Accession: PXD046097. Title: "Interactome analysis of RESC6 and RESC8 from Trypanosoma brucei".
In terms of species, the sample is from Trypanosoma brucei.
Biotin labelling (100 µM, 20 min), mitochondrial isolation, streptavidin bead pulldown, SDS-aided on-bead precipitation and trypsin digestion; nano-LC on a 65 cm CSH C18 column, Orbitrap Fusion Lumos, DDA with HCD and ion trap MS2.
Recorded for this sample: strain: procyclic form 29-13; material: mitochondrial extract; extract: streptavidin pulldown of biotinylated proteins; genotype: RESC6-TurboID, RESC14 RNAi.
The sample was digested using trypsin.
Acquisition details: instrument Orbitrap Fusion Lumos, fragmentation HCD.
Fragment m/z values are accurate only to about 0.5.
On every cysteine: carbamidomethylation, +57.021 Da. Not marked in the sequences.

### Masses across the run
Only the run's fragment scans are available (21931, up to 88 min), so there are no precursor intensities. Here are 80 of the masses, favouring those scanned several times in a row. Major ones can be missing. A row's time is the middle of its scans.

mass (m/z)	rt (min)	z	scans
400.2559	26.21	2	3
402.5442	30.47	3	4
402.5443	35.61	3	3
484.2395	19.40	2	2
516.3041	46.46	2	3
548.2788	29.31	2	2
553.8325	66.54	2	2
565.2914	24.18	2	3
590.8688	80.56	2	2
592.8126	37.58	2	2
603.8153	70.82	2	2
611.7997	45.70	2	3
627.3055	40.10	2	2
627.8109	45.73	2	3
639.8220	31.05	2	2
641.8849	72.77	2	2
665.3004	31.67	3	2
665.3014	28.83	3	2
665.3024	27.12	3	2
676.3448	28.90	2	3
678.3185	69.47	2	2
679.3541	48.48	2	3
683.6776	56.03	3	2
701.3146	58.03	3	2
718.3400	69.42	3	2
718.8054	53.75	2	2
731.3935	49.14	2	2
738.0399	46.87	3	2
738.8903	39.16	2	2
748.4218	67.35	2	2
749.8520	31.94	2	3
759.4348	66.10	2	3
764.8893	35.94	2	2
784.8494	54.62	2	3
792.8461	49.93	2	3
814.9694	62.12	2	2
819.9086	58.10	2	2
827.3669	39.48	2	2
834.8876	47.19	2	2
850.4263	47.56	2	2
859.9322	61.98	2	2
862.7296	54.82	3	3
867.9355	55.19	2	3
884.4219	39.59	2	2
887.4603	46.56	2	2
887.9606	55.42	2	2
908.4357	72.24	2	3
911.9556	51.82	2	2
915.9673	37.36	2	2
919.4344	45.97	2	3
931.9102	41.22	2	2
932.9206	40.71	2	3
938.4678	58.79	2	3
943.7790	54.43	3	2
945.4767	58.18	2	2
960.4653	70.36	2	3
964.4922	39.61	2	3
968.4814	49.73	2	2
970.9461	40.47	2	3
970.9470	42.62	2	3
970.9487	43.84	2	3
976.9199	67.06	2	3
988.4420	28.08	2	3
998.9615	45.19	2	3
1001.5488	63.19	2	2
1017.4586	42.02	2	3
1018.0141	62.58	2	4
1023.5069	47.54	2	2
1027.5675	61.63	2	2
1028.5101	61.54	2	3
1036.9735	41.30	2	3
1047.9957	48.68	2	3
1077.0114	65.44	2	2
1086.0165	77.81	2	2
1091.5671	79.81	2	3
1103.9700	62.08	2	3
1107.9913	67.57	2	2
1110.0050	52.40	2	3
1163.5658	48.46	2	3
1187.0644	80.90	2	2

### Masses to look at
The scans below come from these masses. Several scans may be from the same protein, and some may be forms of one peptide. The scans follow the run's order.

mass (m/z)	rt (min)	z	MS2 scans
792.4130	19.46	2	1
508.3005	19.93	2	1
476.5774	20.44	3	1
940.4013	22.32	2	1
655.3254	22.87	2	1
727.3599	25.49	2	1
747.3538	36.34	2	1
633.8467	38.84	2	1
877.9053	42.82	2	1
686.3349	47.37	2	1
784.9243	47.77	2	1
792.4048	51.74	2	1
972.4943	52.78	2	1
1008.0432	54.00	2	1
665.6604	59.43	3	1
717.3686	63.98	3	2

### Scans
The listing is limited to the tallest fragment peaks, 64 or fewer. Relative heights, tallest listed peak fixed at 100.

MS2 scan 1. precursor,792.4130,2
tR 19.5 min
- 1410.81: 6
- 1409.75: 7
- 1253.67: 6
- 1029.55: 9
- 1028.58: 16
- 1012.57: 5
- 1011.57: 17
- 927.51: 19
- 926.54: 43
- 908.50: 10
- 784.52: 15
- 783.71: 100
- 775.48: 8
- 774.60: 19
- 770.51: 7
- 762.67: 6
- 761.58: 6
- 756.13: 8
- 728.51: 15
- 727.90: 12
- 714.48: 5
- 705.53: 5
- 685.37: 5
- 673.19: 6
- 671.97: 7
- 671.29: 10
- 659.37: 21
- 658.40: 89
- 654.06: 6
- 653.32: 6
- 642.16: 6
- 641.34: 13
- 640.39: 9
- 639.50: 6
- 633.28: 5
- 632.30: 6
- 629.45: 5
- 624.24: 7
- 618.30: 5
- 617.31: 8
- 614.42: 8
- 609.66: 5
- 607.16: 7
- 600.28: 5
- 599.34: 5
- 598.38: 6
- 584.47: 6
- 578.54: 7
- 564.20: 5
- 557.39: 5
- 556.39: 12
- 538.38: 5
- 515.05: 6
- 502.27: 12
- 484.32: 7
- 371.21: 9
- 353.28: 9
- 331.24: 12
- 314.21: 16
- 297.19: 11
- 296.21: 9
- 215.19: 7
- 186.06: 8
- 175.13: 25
Leading candidate: EIQGKPTGDPTERR
Probability: 99%
Ions assigned: 175.13 = y1 +R, 331.24 = y2 +R, 658.40 = y5 +PTE, 1028.58 = y9, 671.29 = y12++ +QGK, 727.90 = y13++ +I, 371.21 = b3 +EIQ, 556.39 = b5 +GK, 653.32 = b6 +P, 926.54 = b9 +TGD, 1253.67 = b12 +PTE, 1409.75 = b13 +R, 314.21 = y2-NH3, 640.39 = y5-H2O, 641.34 = y5-NH3, 1011.57 = y9-NH3, 598.38 = y11-H2O++, 353.28 = b3-H2O, 538.38 = b5-H2O, 908.50 = b9-H2O, 215.19 = a2, 783.71 = parent-H2O++, 557.39 = b5 isotope, 642.16 = y5-NH3 isotope, 659.37 = y5 isotope, 927.51 = b9 isotope, 1012.57 = y9-NH3 isotope, 1029.55 = y9 isotope, 1410.81 = b13 isotope

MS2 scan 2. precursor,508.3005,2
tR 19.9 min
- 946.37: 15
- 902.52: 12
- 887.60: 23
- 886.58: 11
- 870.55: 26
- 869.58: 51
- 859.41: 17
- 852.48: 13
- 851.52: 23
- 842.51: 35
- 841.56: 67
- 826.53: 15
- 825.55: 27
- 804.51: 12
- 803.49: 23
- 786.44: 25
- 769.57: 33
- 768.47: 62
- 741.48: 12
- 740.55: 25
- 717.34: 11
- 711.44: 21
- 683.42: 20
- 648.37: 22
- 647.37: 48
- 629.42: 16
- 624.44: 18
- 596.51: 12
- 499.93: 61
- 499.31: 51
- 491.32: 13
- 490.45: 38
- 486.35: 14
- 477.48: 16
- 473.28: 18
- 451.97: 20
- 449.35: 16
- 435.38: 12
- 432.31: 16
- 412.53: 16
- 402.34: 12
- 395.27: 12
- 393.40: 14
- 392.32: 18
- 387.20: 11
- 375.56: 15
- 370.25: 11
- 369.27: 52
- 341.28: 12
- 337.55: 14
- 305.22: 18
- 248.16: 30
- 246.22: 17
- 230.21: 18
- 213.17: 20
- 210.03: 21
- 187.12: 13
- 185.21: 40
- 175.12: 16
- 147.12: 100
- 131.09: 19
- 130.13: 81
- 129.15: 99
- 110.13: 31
Leading candidate: LVRPGTSGTK
Probability: 99%
Ions assigned: 147.12 = y1 +K, 248.16 = y2 +T, 305.22 = y3 +G, 392.32 = y4 +S, 647.37 = y7 +PGT, 803.49 = y8 +R, 402.34 = y8++, 902.52 = y9 +V, 451.97 = y9++, 213.17 = b2 +LV, 369.27 = b3 +R, 624.44 = b6 +PGT, 711.44 = b7 +S, 768.47 = b8 +G, 869.58 = b9 +T, 129.15 = y1-H2O, 230.21 = y2-H2O, 786.44 = y8-NH3, 449.35 = b4-NH3, 851.52 = b9-H2O, 185.21 = a2, 341.28 = a3, 683.42 = a7, 499.31 = parent-H2O++, 370.25 = b3 isotope, 648.37 = y7 isotope, 769.57 = b8 isotope, 804.51 = y8 isotope, 870.55 = b9 isotope

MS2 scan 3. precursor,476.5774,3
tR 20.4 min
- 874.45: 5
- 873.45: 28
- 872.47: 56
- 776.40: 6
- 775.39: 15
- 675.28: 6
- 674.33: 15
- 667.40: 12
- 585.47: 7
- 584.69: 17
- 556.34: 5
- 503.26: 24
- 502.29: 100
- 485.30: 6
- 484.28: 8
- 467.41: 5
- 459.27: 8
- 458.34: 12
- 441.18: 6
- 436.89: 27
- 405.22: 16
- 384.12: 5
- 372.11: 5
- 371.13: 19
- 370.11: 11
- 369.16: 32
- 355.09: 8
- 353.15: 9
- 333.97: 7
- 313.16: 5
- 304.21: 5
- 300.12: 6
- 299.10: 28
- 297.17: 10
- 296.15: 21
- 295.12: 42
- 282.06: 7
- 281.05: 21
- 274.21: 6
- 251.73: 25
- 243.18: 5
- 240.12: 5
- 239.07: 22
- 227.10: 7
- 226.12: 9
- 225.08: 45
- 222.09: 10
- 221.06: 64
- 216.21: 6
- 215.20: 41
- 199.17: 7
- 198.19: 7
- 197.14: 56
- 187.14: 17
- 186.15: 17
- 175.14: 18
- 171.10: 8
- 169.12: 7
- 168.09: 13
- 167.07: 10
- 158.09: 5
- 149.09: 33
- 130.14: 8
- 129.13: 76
Relative to scan 1, the neutral mass is about 156.10 Da lighter. Recurring here: that scan's b3, b5 and y1. Shifted by that mass: that scan's y5 to 502.29 (y4 here), y9 to 872.47 (y8 here).
Leading candidate: EIQGKPTGDPTER
Probability: 99%
Ions assigned: 175.14 = y1 +R, 304.21 = y2 +E, 405.22 = y3 +T, 502.29 = y4 +P, 251.73 = y4++, 674.33 = y6 +GD, 775.39 = y7 +T, 872.47 = y8 +P, 436.89 = y8++, 243.18 = b2 +EI, 371.13 = b3 +Q, 556.34 = b5 +GK, 158.09 = y1-NH3, 484.28 = y4-H2O, 225.08 = b2-H2O, 353.15 = b3-H2O, 215.20 = a2, 372.11 = b3 isotope, 503.26 = y4 isotope, 675.28 = y6 isotope, 776.40 = y7 isotope, 873.45 = y8 isotope

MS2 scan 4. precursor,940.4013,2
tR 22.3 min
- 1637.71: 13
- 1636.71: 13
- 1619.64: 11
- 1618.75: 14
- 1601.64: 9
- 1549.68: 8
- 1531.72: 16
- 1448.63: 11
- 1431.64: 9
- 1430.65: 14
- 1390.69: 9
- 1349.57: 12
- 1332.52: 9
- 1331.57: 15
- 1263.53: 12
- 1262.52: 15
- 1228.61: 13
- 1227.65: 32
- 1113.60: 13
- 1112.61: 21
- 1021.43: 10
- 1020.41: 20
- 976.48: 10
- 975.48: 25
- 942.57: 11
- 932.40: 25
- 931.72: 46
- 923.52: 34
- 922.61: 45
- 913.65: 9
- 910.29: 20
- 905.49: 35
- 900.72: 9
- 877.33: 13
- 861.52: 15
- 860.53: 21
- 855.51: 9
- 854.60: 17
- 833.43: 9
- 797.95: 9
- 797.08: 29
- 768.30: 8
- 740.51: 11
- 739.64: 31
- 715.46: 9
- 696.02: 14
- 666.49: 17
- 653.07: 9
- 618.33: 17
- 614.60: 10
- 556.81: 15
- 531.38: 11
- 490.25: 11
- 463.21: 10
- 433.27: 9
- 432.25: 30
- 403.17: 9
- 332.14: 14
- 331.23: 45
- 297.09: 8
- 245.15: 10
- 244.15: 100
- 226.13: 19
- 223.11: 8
Leading candidate: ATDDSYDHDNQSVTSPK
Probability: 99%
Ions assigned: 244.15 = y2 +PK, 331.23 = y3 +S, 432.25 = y4 +T, 531.38 = y5 +V, 618.33 = y6 +S, 860.53 = y8 +NQ, 975.48 = y9 +D, 1112.61 = y10 +H, 556.81 = y10++, 1227.65 = y11 +D, 614.60 = y11++, 1390.69 = y12 +Y, 696.02 = y12++, 739.64 = y13++ +S, 797.08 = y14++ +D, 854.60 = y15++ +D, 403.17 = b4, 490.25 = b5 +S, 768.30 = b7 +YD, 1020.41 = b9 +HD, 1262.52 = b11 +NQ, 1349.57 = b12 +S, 1448.63 = b13 +V, 1549.68 = b14 +T, 1636.71 = b15 +S, 226.13 = y2-H2O, 1331.57 = b12-H2O, 1430.65 = b13-H2O, 1531.72 = b14-H2O, 1618.75 = b15-H2O, 877.33 = a8, 931.72 = parent-H2O++, 433.27 = y4 isotope, 976.48 = y9 isotope, 1021.43 = b9 isotope, 1113.60 = y10 isotope, 1228.61 = y11 isotope, 1263.53 = b11 isotope, 1431.64 = b13-H2O isotope, 1637.71 = b15 isotope

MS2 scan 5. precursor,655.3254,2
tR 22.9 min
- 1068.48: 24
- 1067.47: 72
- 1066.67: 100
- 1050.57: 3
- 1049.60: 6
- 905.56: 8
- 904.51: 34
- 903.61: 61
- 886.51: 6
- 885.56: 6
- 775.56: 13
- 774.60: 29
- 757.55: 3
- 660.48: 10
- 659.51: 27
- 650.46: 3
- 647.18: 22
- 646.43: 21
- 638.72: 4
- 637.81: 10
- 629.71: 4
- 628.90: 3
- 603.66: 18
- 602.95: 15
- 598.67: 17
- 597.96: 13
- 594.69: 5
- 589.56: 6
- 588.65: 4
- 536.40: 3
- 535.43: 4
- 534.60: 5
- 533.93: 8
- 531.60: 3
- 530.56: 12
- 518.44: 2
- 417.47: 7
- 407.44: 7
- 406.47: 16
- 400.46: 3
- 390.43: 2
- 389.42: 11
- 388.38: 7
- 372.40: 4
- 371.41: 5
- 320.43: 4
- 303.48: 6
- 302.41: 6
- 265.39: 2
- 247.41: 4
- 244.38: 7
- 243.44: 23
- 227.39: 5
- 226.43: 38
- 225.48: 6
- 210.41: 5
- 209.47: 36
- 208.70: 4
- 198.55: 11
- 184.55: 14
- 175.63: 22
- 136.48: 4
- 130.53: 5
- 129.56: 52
Leading candidate: N[Deamidated]KYEDEINKR
Probability: 80%
Runners-up: NKYEDEINKR picked at isotope +1 [10%]
Ions assigned, assuming the first: 417.47 = y3 +NKR, 530.56 = y4 +I, 659.51 = y5 +E, 774.60 = y6 +D, 903.61 = y7 +E, 1066.67 = y8 +Y, 533.93 = y8++, 597.96 = y9++ +K, 536.40 = b4, 400.46 = y3-NH3, 757.55 = y6-NH3, 885.56 = y7-H2O, 1049.60 = y8-NH3, 389.42 = b3-H2O, 518.44 = b4-H2O, 646.43 = parent-H2O++, 531.60 = y4 isotope, 660.48 = y5 isotope, 775.56 = y6 isotope, 904.51 = y7 isotope, 1050.57 = y8-NH3 isotope, 1067.47 = y8 isotope

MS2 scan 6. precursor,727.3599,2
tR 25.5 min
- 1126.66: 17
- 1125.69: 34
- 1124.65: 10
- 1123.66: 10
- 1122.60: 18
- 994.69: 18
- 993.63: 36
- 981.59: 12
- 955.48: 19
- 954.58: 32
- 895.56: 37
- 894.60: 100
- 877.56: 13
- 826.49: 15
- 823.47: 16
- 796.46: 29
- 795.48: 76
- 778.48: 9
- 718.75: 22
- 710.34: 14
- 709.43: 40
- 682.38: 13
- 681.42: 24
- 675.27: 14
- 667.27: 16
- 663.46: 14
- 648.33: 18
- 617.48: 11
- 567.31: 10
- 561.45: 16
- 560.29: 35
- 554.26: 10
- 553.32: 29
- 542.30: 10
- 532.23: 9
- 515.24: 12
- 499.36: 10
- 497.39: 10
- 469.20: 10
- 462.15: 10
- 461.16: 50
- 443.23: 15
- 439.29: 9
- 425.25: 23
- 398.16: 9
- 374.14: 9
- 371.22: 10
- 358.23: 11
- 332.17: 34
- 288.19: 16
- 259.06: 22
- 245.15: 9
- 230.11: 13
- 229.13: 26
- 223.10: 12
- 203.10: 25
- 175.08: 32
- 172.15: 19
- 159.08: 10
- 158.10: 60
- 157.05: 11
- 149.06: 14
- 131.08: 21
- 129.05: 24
Leading candidate: SDEEVVNQQHLR
Probability: 99%
Ions assigned: 288.19 = y2 +LR, 425.25 = y3 +H, 553.32 = y4 +Q, 681.42 = y5 +Q, 795.48 = y6 +N, 894.60 = y7 +V, 993.63 = y8 +V, 497.39 = y8++, 1122.60 = y9 +E, 203.10 = b2 +SD, 332.17 = b3 +E, 461.16 = b4 +E, 560.29 = b5 +V, 157.05 = y1-H2O, 158.10 = y1-NH3, 663.46 = y5-H2O, 778.48 = y6-NH3, 443.23 = b4-H2O, 542.30 = b5-H2O, 532.23 = a5, 175.08 = a2 or y1, 462.15 = b4 isotope, 554.26 = y4 isotope, 561.45 = b5 isotope, 682.38 = y5 isotope, 796.46 = y6 isotope, 895.56 = y7 isotope, 994.69 = y8 isotope, 1123.66 = y9 isotope

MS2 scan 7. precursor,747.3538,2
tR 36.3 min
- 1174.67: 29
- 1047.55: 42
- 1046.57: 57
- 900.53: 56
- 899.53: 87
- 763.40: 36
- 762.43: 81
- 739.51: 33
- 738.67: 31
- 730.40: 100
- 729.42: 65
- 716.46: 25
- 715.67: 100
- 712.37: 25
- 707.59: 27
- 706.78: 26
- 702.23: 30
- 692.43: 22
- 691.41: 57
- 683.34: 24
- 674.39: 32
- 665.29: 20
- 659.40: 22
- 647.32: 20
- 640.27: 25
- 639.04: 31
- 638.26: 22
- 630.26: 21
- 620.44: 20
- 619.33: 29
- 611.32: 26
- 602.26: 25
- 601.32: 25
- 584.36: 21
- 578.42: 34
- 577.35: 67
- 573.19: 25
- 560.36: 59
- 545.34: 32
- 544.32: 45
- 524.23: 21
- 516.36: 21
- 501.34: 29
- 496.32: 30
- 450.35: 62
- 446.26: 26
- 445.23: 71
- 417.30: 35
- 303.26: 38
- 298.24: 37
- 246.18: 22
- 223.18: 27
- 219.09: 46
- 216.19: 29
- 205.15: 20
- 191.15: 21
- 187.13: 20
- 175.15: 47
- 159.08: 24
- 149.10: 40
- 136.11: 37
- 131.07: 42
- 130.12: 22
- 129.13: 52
Leading candidate: M[Oxidation]ATQFHANPFSAR
Probability: 99%
Ions assigned: 175.15 = y1 +R, 246.18 = y2 +A, 577.35 = y5 +PFS, 691.41 = y6 +N, 762.43 = y7 +A, 899.53 = y8 +H, 450.35 = y8++, 1046.57 = y9 +F, 1174.67 = y10 +Q, 638.26 = y11++ +T, 219.09 = b2 +M[Oxidation]A, 191.15 = a2, 738.67 = parent-H2O++, 578.42 = y5 isotope, 692.43 = y6 isotope, 763.40 = y7 isotope, 900.53 = y8 isotope, 1047.55 = y9 isotope

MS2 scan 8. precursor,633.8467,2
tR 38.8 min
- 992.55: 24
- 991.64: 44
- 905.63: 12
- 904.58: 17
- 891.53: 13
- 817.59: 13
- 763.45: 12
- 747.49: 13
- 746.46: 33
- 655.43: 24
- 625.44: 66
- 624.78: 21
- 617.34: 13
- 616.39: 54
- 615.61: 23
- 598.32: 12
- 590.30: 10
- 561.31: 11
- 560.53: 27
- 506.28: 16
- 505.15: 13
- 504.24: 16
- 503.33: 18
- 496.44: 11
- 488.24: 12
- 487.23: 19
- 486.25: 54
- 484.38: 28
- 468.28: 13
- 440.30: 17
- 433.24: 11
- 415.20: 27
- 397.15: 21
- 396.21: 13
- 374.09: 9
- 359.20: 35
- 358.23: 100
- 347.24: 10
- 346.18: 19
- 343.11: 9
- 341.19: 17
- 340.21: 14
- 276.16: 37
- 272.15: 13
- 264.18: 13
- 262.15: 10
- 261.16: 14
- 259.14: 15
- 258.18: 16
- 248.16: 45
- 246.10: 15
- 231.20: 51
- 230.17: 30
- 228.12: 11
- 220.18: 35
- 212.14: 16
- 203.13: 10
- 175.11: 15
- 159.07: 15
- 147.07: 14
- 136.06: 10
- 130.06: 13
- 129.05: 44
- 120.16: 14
Leading candidate: QFSSALFKPNK
Probability: 99%
Ions assigned: 147.07 = y1 +K, 261.16 = y2 +N, 358.23 = y3 +P, 486.25 = y4 +K, 746.46 = y6 +LF, 817.59 = y7 +A, 904.58 = y8 +S, 991.64 = y9 +S, 496.44 = y9++, 276.16 = b2 +QF, 129.05 = y1-H2O, 340.21 = y3-H2O, 341.19 = y3-NH3, 468.28 = y4-H2O, 258.18 = b2-H2O, 346.18 = b3-NH3, 433.24 = b4-NH3, 503.33 = b5-H2O, 763.45 = b7-H2O, 891.53 = b8-H2O, 248.16 = a2, 616.39 = y5-NH3 or b6-H2O, 624.78 = parent-H2O++, 120.16 = immonium F, 359.20 = y3 isotope, 487.23 = y4 isotope, 747.49 = y6 isotope, 905.63 = y8 isotope, 992.55 = y9 isotope

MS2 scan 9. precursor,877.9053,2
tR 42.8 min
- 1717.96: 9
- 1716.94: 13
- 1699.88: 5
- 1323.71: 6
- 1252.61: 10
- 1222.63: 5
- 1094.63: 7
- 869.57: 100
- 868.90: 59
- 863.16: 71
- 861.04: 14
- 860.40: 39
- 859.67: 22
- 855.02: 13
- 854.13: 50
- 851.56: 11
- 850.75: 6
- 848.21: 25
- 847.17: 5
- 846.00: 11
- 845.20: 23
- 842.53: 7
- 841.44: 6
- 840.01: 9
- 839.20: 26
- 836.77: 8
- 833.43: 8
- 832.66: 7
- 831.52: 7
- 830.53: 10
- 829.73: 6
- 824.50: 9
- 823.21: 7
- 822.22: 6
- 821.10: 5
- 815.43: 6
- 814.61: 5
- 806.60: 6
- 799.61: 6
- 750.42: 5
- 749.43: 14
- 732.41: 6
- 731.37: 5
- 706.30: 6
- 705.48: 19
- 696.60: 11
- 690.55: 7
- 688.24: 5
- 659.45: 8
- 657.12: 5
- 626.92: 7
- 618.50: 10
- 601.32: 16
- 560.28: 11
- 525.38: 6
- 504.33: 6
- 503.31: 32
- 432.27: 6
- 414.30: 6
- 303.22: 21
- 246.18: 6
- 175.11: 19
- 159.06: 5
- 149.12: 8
Leading candidate: unassigned

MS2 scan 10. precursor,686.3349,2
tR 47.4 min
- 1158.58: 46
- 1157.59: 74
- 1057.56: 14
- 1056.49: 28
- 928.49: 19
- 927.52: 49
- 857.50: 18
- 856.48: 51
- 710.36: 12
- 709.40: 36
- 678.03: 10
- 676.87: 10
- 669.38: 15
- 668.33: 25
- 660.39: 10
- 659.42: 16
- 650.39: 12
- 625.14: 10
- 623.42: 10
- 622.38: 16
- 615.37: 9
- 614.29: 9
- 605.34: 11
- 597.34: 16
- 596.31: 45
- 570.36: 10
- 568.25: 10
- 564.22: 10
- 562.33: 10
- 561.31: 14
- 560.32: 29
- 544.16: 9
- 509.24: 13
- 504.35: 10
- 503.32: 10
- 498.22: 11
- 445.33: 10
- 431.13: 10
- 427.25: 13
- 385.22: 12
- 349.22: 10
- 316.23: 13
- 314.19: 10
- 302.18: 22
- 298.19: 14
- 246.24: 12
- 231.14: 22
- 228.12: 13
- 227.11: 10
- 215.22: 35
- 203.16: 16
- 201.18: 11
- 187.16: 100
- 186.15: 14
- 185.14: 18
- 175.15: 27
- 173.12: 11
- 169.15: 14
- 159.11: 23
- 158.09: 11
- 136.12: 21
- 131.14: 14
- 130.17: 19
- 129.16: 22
Leading candidate: TITEAFLSCSSR
Probability: 99%
Ions assigned: 175.15 = y1 +R, 349.22 = y3 +SS, 509.24 = y4 +C, 596.31 = y5 +S, 709.40 = y6 +L, 856.48 = y7 +F, 927.52 = y8 +A, 1056.49 = y9 +E, 1157.59 = y10 +T, 215.22 = b2 +TI, 316.23 = b3 +T, 445.33 = b4 +E, 298.19 = b3-H2O, 427.25 = b4-H2O, 498.22 = b5-H2O, 187.16 = a2, 597.34 = y5 isotope, 710.36 = y6 isotope, 857.50 = y7 isotope, 928.49 = y8 isotope, 1057.56 = y9 isotope, 1158.58 = y10 isotope

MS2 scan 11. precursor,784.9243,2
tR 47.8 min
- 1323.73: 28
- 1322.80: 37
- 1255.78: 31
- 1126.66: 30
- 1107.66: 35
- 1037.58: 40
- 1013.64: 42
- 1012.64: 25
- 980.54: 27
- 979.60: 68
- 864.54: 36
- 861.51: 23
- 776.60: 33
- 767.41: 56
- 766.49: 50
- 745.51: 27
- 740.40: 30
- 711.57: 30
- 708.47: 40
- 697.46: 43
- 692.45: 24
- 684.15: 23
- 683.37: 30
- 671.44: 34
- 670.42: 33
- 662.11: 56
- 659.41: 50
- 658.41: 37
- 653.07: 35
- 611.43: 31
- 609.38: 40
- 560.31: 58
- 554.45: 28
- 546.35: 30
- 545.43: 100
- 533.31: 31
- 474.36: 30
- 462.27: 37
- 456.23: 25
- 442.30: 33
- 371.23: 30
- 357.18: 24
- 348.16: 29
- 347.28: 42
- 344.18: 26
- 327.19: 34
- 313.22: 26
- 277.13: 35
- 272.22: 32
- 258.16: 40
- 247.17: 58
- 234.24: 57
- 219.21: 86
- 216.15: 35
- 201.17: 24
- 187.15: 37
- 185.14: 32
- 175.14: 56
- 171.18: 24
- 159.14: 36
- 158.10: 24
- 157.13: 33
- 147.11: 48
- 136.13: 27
Leading candidate: FVTNKDGVVFDLSK
Probability: 99%
Ions assigned: 147.11 = y1 +K, 234.24 = y2 +S, 347.28 = y3 +L, 609.38 = y5 +FD, 708.47 = y6 +V, 864.54 = y8 +GV, 979.60 = y9 +D, 1107.66 = y10 +K, 611.43 = y11++ +N, 1322.80 = y12 +T, 662.11 = y12++, 711.57 = y13++ +V, 247.17 = b2 +FV, 861.51 = b8, 219.21 = a2, 462.27 = y4 or b4, 554.45 = y10++ or b10++, 980.54 = y9 isotope, 1323.73 = y12 isotope

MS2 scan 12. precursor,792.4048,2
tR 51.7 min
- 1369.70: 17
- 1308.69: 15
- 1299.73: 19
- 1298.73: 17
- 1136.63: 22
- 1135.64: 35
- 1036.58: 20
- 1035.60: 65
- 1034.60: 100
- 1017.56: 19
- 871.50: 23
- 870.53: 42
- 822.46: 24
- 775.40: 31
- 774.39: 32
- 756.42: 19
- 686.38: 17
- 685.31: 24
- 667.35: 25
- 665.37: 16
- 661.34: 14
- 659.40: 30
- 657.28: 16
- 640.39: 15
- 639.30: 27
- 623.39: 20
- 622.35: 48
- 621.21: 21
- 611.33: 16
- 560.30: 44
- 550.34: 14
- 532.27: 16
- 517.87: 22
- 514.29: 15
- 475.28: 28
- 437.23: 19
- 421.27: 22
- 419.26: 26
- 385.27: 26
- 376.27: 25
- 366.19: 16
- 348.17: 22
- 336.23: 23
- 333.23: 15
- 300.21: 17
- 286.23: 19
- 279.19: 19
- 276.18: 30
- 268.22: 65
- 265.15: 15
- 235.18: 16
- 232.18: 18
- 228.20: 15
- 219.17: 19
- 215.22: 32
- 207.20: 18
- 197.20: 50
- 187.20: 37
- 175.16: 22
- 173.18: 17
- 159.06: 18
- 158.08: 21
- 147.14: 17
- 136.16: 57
Leading candidate: ITAYTPDSIFVNDK
Probability: 99%
Ions assigned: 147.14 = y1 +K, 376.27 = y3 +ND, 475.28 = y4 +V, 622.35 = y5 +F, 822.46 = y7 +SI, 1034.60 = y9 +PD, 517.87 = y9++, 1135.64 = y10 +T, 1298.73 = y11 +Y, 1369.70 = y12 +A, 685.31 = y12++, 215.22 = b2 +IT, 286.23 = b3 +A, 550.34 = b5 +YT, 1017.56 = y9-NH3, 197.20 = b2-H2O, 268.22 = b3-H2O, 532.27 = b5-H2O, 187.20 = a2, 421.27 = a4, 136.16 = immonium Y, 623.39 = y5 isotope, 1035.60 = y9 isotope, 1136.63 = y10 isotope

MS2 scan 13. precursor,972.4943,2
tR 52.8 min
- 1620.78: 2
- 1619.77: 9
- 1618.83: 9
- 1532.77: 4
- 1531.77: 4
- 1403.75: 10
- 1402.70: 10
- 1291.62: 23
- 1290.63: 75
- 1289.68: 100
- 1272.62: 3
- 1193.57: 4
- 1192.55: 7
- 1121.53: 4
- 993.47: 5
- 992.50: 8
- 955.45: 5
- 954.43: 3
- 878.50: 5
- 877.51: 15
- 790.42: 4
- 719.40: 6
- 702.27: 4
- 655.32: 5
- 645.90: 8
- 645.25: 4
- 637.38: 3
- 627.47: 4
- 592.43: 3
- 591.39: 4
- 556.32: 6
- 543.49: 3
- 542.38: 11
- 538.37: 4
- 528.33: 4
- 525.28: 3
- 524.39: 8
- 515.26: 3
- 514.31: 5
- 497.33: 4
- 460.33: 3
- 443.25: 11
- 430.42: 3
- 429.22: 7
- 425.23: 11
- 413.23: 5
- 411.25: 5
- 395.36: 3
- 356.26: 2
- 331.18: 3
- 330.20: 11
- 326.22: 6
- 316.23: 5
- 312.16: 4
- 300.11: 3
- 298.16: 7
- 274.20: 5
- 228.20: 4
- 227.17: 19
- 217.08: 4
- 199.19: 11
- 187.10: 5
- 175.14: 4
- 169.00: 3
Leading candidate: LLVSELPAEDSAGAMGEVR
Probability: 99%
Ions assigned: 175.14 = y1 +R, 274.20 = y2 +V, 460.33 = y4 +GE, 591.39 = y5 +M, 719.40 = y7 +GA, 790.42 = y8 +A, 877.51 = y9 +S, 992.50 = y10 +D, 1121.53 = y11 +E, 1192.55 = y12 +A, 1289.68 = y13 +P, 1402.70 = y14 +L, 1531.77 = y15 +E, 1618.83 = y16 +S, 227.17 = b2 +LL, 326.22 = b3 +V, 413.23 = b4 +S, 542.38 = b5 +E, 655.32 = b6 +L, 443.25 = y4-NH3, 1272.62 = y13-NH3, 395.36 = b4-H2O, 524.39 = b5-H2O, 637.38 = b6-H2O, 199.19 = a2, 514.31 = a5, 627.47 = a6, 525.28 = b5-H2O isotope, 543.49 = b5 isotope, 878.50 = y9 isotope, 993.47 = y10 isotope, 1193.57 = y12 isotope, 1290.63 = y13 isotope, 1403.75 = y14 isotope, 1619.77 = y16 isotope

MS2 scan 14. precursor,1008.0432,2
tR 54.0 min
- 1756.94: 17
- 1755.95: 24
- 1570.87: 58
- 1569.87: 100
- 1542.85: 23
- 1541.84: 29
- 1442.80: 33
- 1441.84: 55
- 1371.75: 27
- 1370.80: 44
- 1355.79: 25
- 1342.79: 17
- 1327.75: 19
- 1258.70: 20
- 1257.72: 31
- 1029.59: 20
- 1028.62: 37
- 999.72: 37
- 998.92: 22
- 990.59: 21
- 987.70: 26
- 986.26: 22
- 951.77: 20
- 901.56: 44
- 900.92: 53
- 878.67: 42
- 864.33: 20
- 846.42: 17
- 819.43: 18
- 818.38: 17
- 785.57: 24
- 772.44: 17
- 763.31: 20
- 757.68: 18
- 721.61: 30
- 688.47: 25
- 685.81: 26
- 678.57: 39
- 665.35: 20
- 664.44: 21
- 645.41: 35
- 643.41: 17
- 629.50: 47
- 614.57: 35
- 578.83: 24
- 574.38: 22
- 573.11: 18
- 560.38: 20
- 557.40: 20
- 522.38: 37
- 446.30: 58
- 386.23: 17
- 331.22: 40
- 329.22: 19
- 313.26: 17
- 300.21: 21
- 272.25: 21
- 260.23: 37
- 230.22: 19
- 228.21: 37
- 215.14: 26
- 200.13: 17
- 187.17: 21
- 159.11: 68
Leading candidate: ITPGYRPQDSAALAQWLK
Probability: 99%
Ions assigned: 260.23 = y2 +LK, 446.30 = y3 +W, 574.38 = y4 +Q, 645.41 = y5 +A, 987.70 = y9, 1327.75 = y12 +PQD, 664.44 = y12++, 900.92 = y16++, 951.77 = y17++ +T, 215.14 = b2 +IT, 688.47 = b6, 785.57 = b7 +P, 1028.62 = b9 +QD, 1257.72 = b12 +SAA, 629.50 = b12++, 1370.80 = b13 +L, 1441.84 = b14 +A, 721.61 = b14++, 1569.87 = b15 +Q, 1755.95 = b16 +W, 878.67 = b16++, 557.40 = y4-NH3, 187.17 = a2, 1342.79 = a13, 1541.84 = a15, 998.92 = parent-H2O++, 159.11 = immonium W, 1029.59 = b9 isotope, 1258.70 = b12 isotope, 1371.75 = b13 isotope, 1442.80 = b14 isotope, 1570.87 = b15 isotope, 1756.94 = b16 isotope

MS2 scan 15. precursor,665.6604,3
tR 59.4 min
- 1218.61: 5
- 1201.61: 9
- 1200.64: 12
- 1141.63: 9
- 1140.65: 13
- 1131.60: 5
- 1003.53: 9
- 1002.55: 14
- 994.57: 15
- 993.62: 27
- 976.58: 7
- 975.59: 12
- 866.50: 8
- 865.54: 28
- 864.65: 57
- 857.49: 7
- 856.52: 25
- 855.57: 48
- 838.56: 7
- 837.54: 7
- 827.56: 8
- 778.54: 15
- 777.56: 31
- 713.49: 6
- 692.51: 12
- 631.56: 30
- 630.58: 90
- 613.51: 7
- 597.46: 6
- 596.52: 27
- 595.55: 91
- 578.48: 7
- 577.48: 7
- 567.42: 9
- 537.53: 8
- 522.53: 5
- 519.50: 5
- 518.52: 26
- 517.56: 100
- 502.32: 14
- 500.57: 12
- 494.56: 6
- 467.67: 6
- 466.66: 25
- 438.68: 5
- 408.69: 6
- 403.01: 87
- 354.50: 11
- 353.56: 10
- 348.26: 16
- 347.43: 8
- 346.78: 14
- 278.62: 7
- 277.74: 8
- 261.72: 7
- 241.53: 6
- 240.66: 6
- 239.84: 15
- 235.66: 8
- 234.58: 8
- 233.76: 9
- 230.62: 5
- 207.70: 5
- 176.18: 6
Leading candidate: THNLEPYFESFINN[Deamidated]LR
Probability: 70%
Runners-up: THNLEPYFESFIN[Deamidated]NLR [20%]
Ions assigned, assuming the first: 517.56 = y4, 630.58 = y5 +I, 777.56 = y6 +F, 864.65 = y7 +S, 993.62 = y8 +E, 1140.65 = y9 +F, 233.76 = b4++, 595.55 = b5 +E, 692.51 = b6 +P, 346.78 = b6++, 855.57 = b7 +Y, 1002.55 = b8 +F, 1131.60 = b9 +E, 1218.61 = b10 +S, 613.51 = y5-NH3, 577.48 = b5-H2O, 578.48 = b5-NH3, 837.54 = b7-H2O, 838.56 = b7-NH3, 1200.64 = b10-H2O, 567.42 = a5, 827.56 = a7, 518.52 = y4 isotope, 596.52 = b5 isotope, 631.56 = y5 isotope, 778.54 = y6 isotope, 856.52 = b7 isotope, 865.54 = y7 isotope, 994.57 = y8 isotope, 1003.53 = b8 isotope, 1141.63 = y9 isotope, 1201.61 = b10-H2O isotope

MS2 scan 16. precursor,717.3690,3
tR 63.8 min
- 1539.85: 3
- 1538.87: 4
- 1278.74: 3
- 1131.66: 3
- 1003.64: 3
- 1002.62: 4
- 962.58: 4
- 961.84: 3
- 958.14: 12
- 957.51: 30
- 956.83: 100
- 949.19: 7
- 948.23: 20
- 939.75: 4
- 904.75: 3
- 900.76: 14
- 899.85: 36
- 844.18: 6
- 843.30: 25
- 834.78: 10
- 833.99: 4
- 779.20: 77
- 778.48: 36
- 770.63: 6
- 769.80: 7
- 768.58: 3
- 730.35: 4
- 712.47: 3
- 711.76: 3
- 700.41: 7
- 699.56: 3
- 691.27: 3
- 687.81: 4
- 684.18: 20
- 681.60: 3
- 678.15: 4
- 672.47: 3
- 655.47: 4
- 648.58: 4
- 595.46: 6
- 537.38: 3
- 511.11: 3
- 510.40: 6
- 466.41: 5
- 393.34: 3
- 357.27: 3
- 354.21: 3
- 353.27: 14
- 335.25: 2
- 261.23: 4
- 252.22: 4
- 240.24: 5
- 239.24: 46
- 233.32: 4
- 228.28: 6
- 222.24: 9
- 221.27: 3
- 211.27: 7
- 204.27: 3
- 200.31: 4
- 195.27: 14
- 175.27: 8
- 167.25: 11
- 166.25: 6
Leading candidate: THNLEPYFESFINNLRR
Probability: 99%
Ions assigned: 175.27 = y1 +R, 166.25 = y2++ +R, 672.47 = y5 +NNL, 393.34 = y6++ +I, 510.40 = y8++ +SF, 648.58 = y10++ +FE, 778.48 = y12++ +PY, 843.30 = y13++ +E, 899.85 = y14++ +L, 956.83 = y15++ +N, 239.24 = b2 +TH, 353.27 = b3 +N, 466.41 = b4 +L, 595.46 = b5 +E, 1002.62 = b8 +PYF, 1131.66 = b9 +E, 655.47 = y5-NH3, 768.58 = y6-NH3, 1278.74 = y10-NH3, 1538.87 = y12-NH3, 221.27 = b2-H2O, 222.24 = b2-NH3, 211.27 = a2, 354.21 = b3 isotope, 1003.64 = b8 isotope, 1539.85 = y12-NH3 isotope

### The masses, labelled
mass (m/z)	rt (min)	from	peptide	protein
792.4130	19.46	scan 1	EIQGKPTGDPTERR	NADH dehydrogenase [ubiquinone] 1 alpha subcomplex assembly factor 3 (Q383V4)
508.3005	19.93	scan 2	LVRPGTSGTK	NADH dehydrogenase [ubiquinone] 1 alpha subcomplex assembly factor 3 (Q383V4)
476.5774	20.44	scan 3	EIQGKPTGDPTER	NADH dehydrogenase [ubiquinone] 1 alpha subcomplex assembly factor 3 (Q383V4)
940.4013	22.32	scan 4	ATDDSYDHDNQSVTSPK	Molybdenum cofactor biosynthesis protein, putative (Q382Y9)
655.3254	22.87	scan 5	N[Deamidated]KYEDEINKR (modification uncertain)	KRT1 of Homo sapiens (or a close relative), a contaminant
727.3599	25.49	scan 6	SDEEVVNQQHLR	Tb03.1J15.570
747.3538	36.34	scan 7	M[Oxidation]ATQFHANPFSAR	NADH dehydrogenase [ubiquinone] 1 alpha subcomplex assembly factor 3 (Q383V4)
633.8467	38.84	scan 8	QFSSALFKPNK	NADH dehydrogenase [ubiquinone] 1 alpha subcomplex assembly factor 3 (Q383V4)
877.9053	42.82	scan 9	unlabelled	-
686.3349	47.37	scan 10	TITEAFLSCSSR	Tb03.1J15.570
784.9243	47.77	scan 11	FVTNKDGVVFDLSK	NADH dehydrogenase [ubiquinone] 1 alpha subcomplex assembly factor 3 (Q383V4)
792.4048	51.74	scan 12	ITAYTPDSIFVNDK	NADH dehydrogenase [ubiquinone] 1 alpha subcomplex assembly factor 3 (Q383V4)
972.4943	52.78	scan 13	LLVSELPAEDSAGAMGEVR	Molybdenum cofactor biosynthesis protein, putative (Q382Y9)
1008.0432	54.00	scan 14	ITPGYRPQDSAALAQWLK	NADH dehydrogenase [ubiquinone] 1 alpha subcomplex assembly factor 3 (Q383V4)
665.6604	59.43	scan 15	THNLEPYFESFINN[Deamidated]LR (site uncertain)	KRT1 of Homo sapiens (or a close relative), a contaminant
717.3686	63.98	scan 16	THNLEPYFESFINNLRR	KRT1 of Homo sapiens (or a close relative), a contaminant

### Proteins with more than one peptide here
- Scans 1, 2, 3, 7, 8, 11, 12 and 14: 8 peptides of NADH dehydrogenase [ubiquinone] 1 alpha subcomplex assembly factor 3 (Tb11.01.1500, Q383V4). These scans cover residues 192-209, 238-250, 262-275, 406-416, 441-450, 489-502 and 589-602 of its 629 residues.
- Scans 4 and 13: 2 peptides of Molybdenum cofactor biosynthesis protein, putative (Tb11.01.3750, Q382Y9). These scans cover residues 330-348 and 692-708 of its 775 residues.
- Scans 5, 15 and 16: 3 peptides of Keratin, type II cytoskeletal 1 (KRT1, P04264, Homo sapiens), a common contaminant. These scans cover residues 224-240 and 268-277 of its 644 residues.
- Scans 6 and 10: 2 peptides of Uncharacterized protein (Tb03.1J15.570, Q57XW6). These scans cover residues 169-180 and 651-662 of its 1425 residues.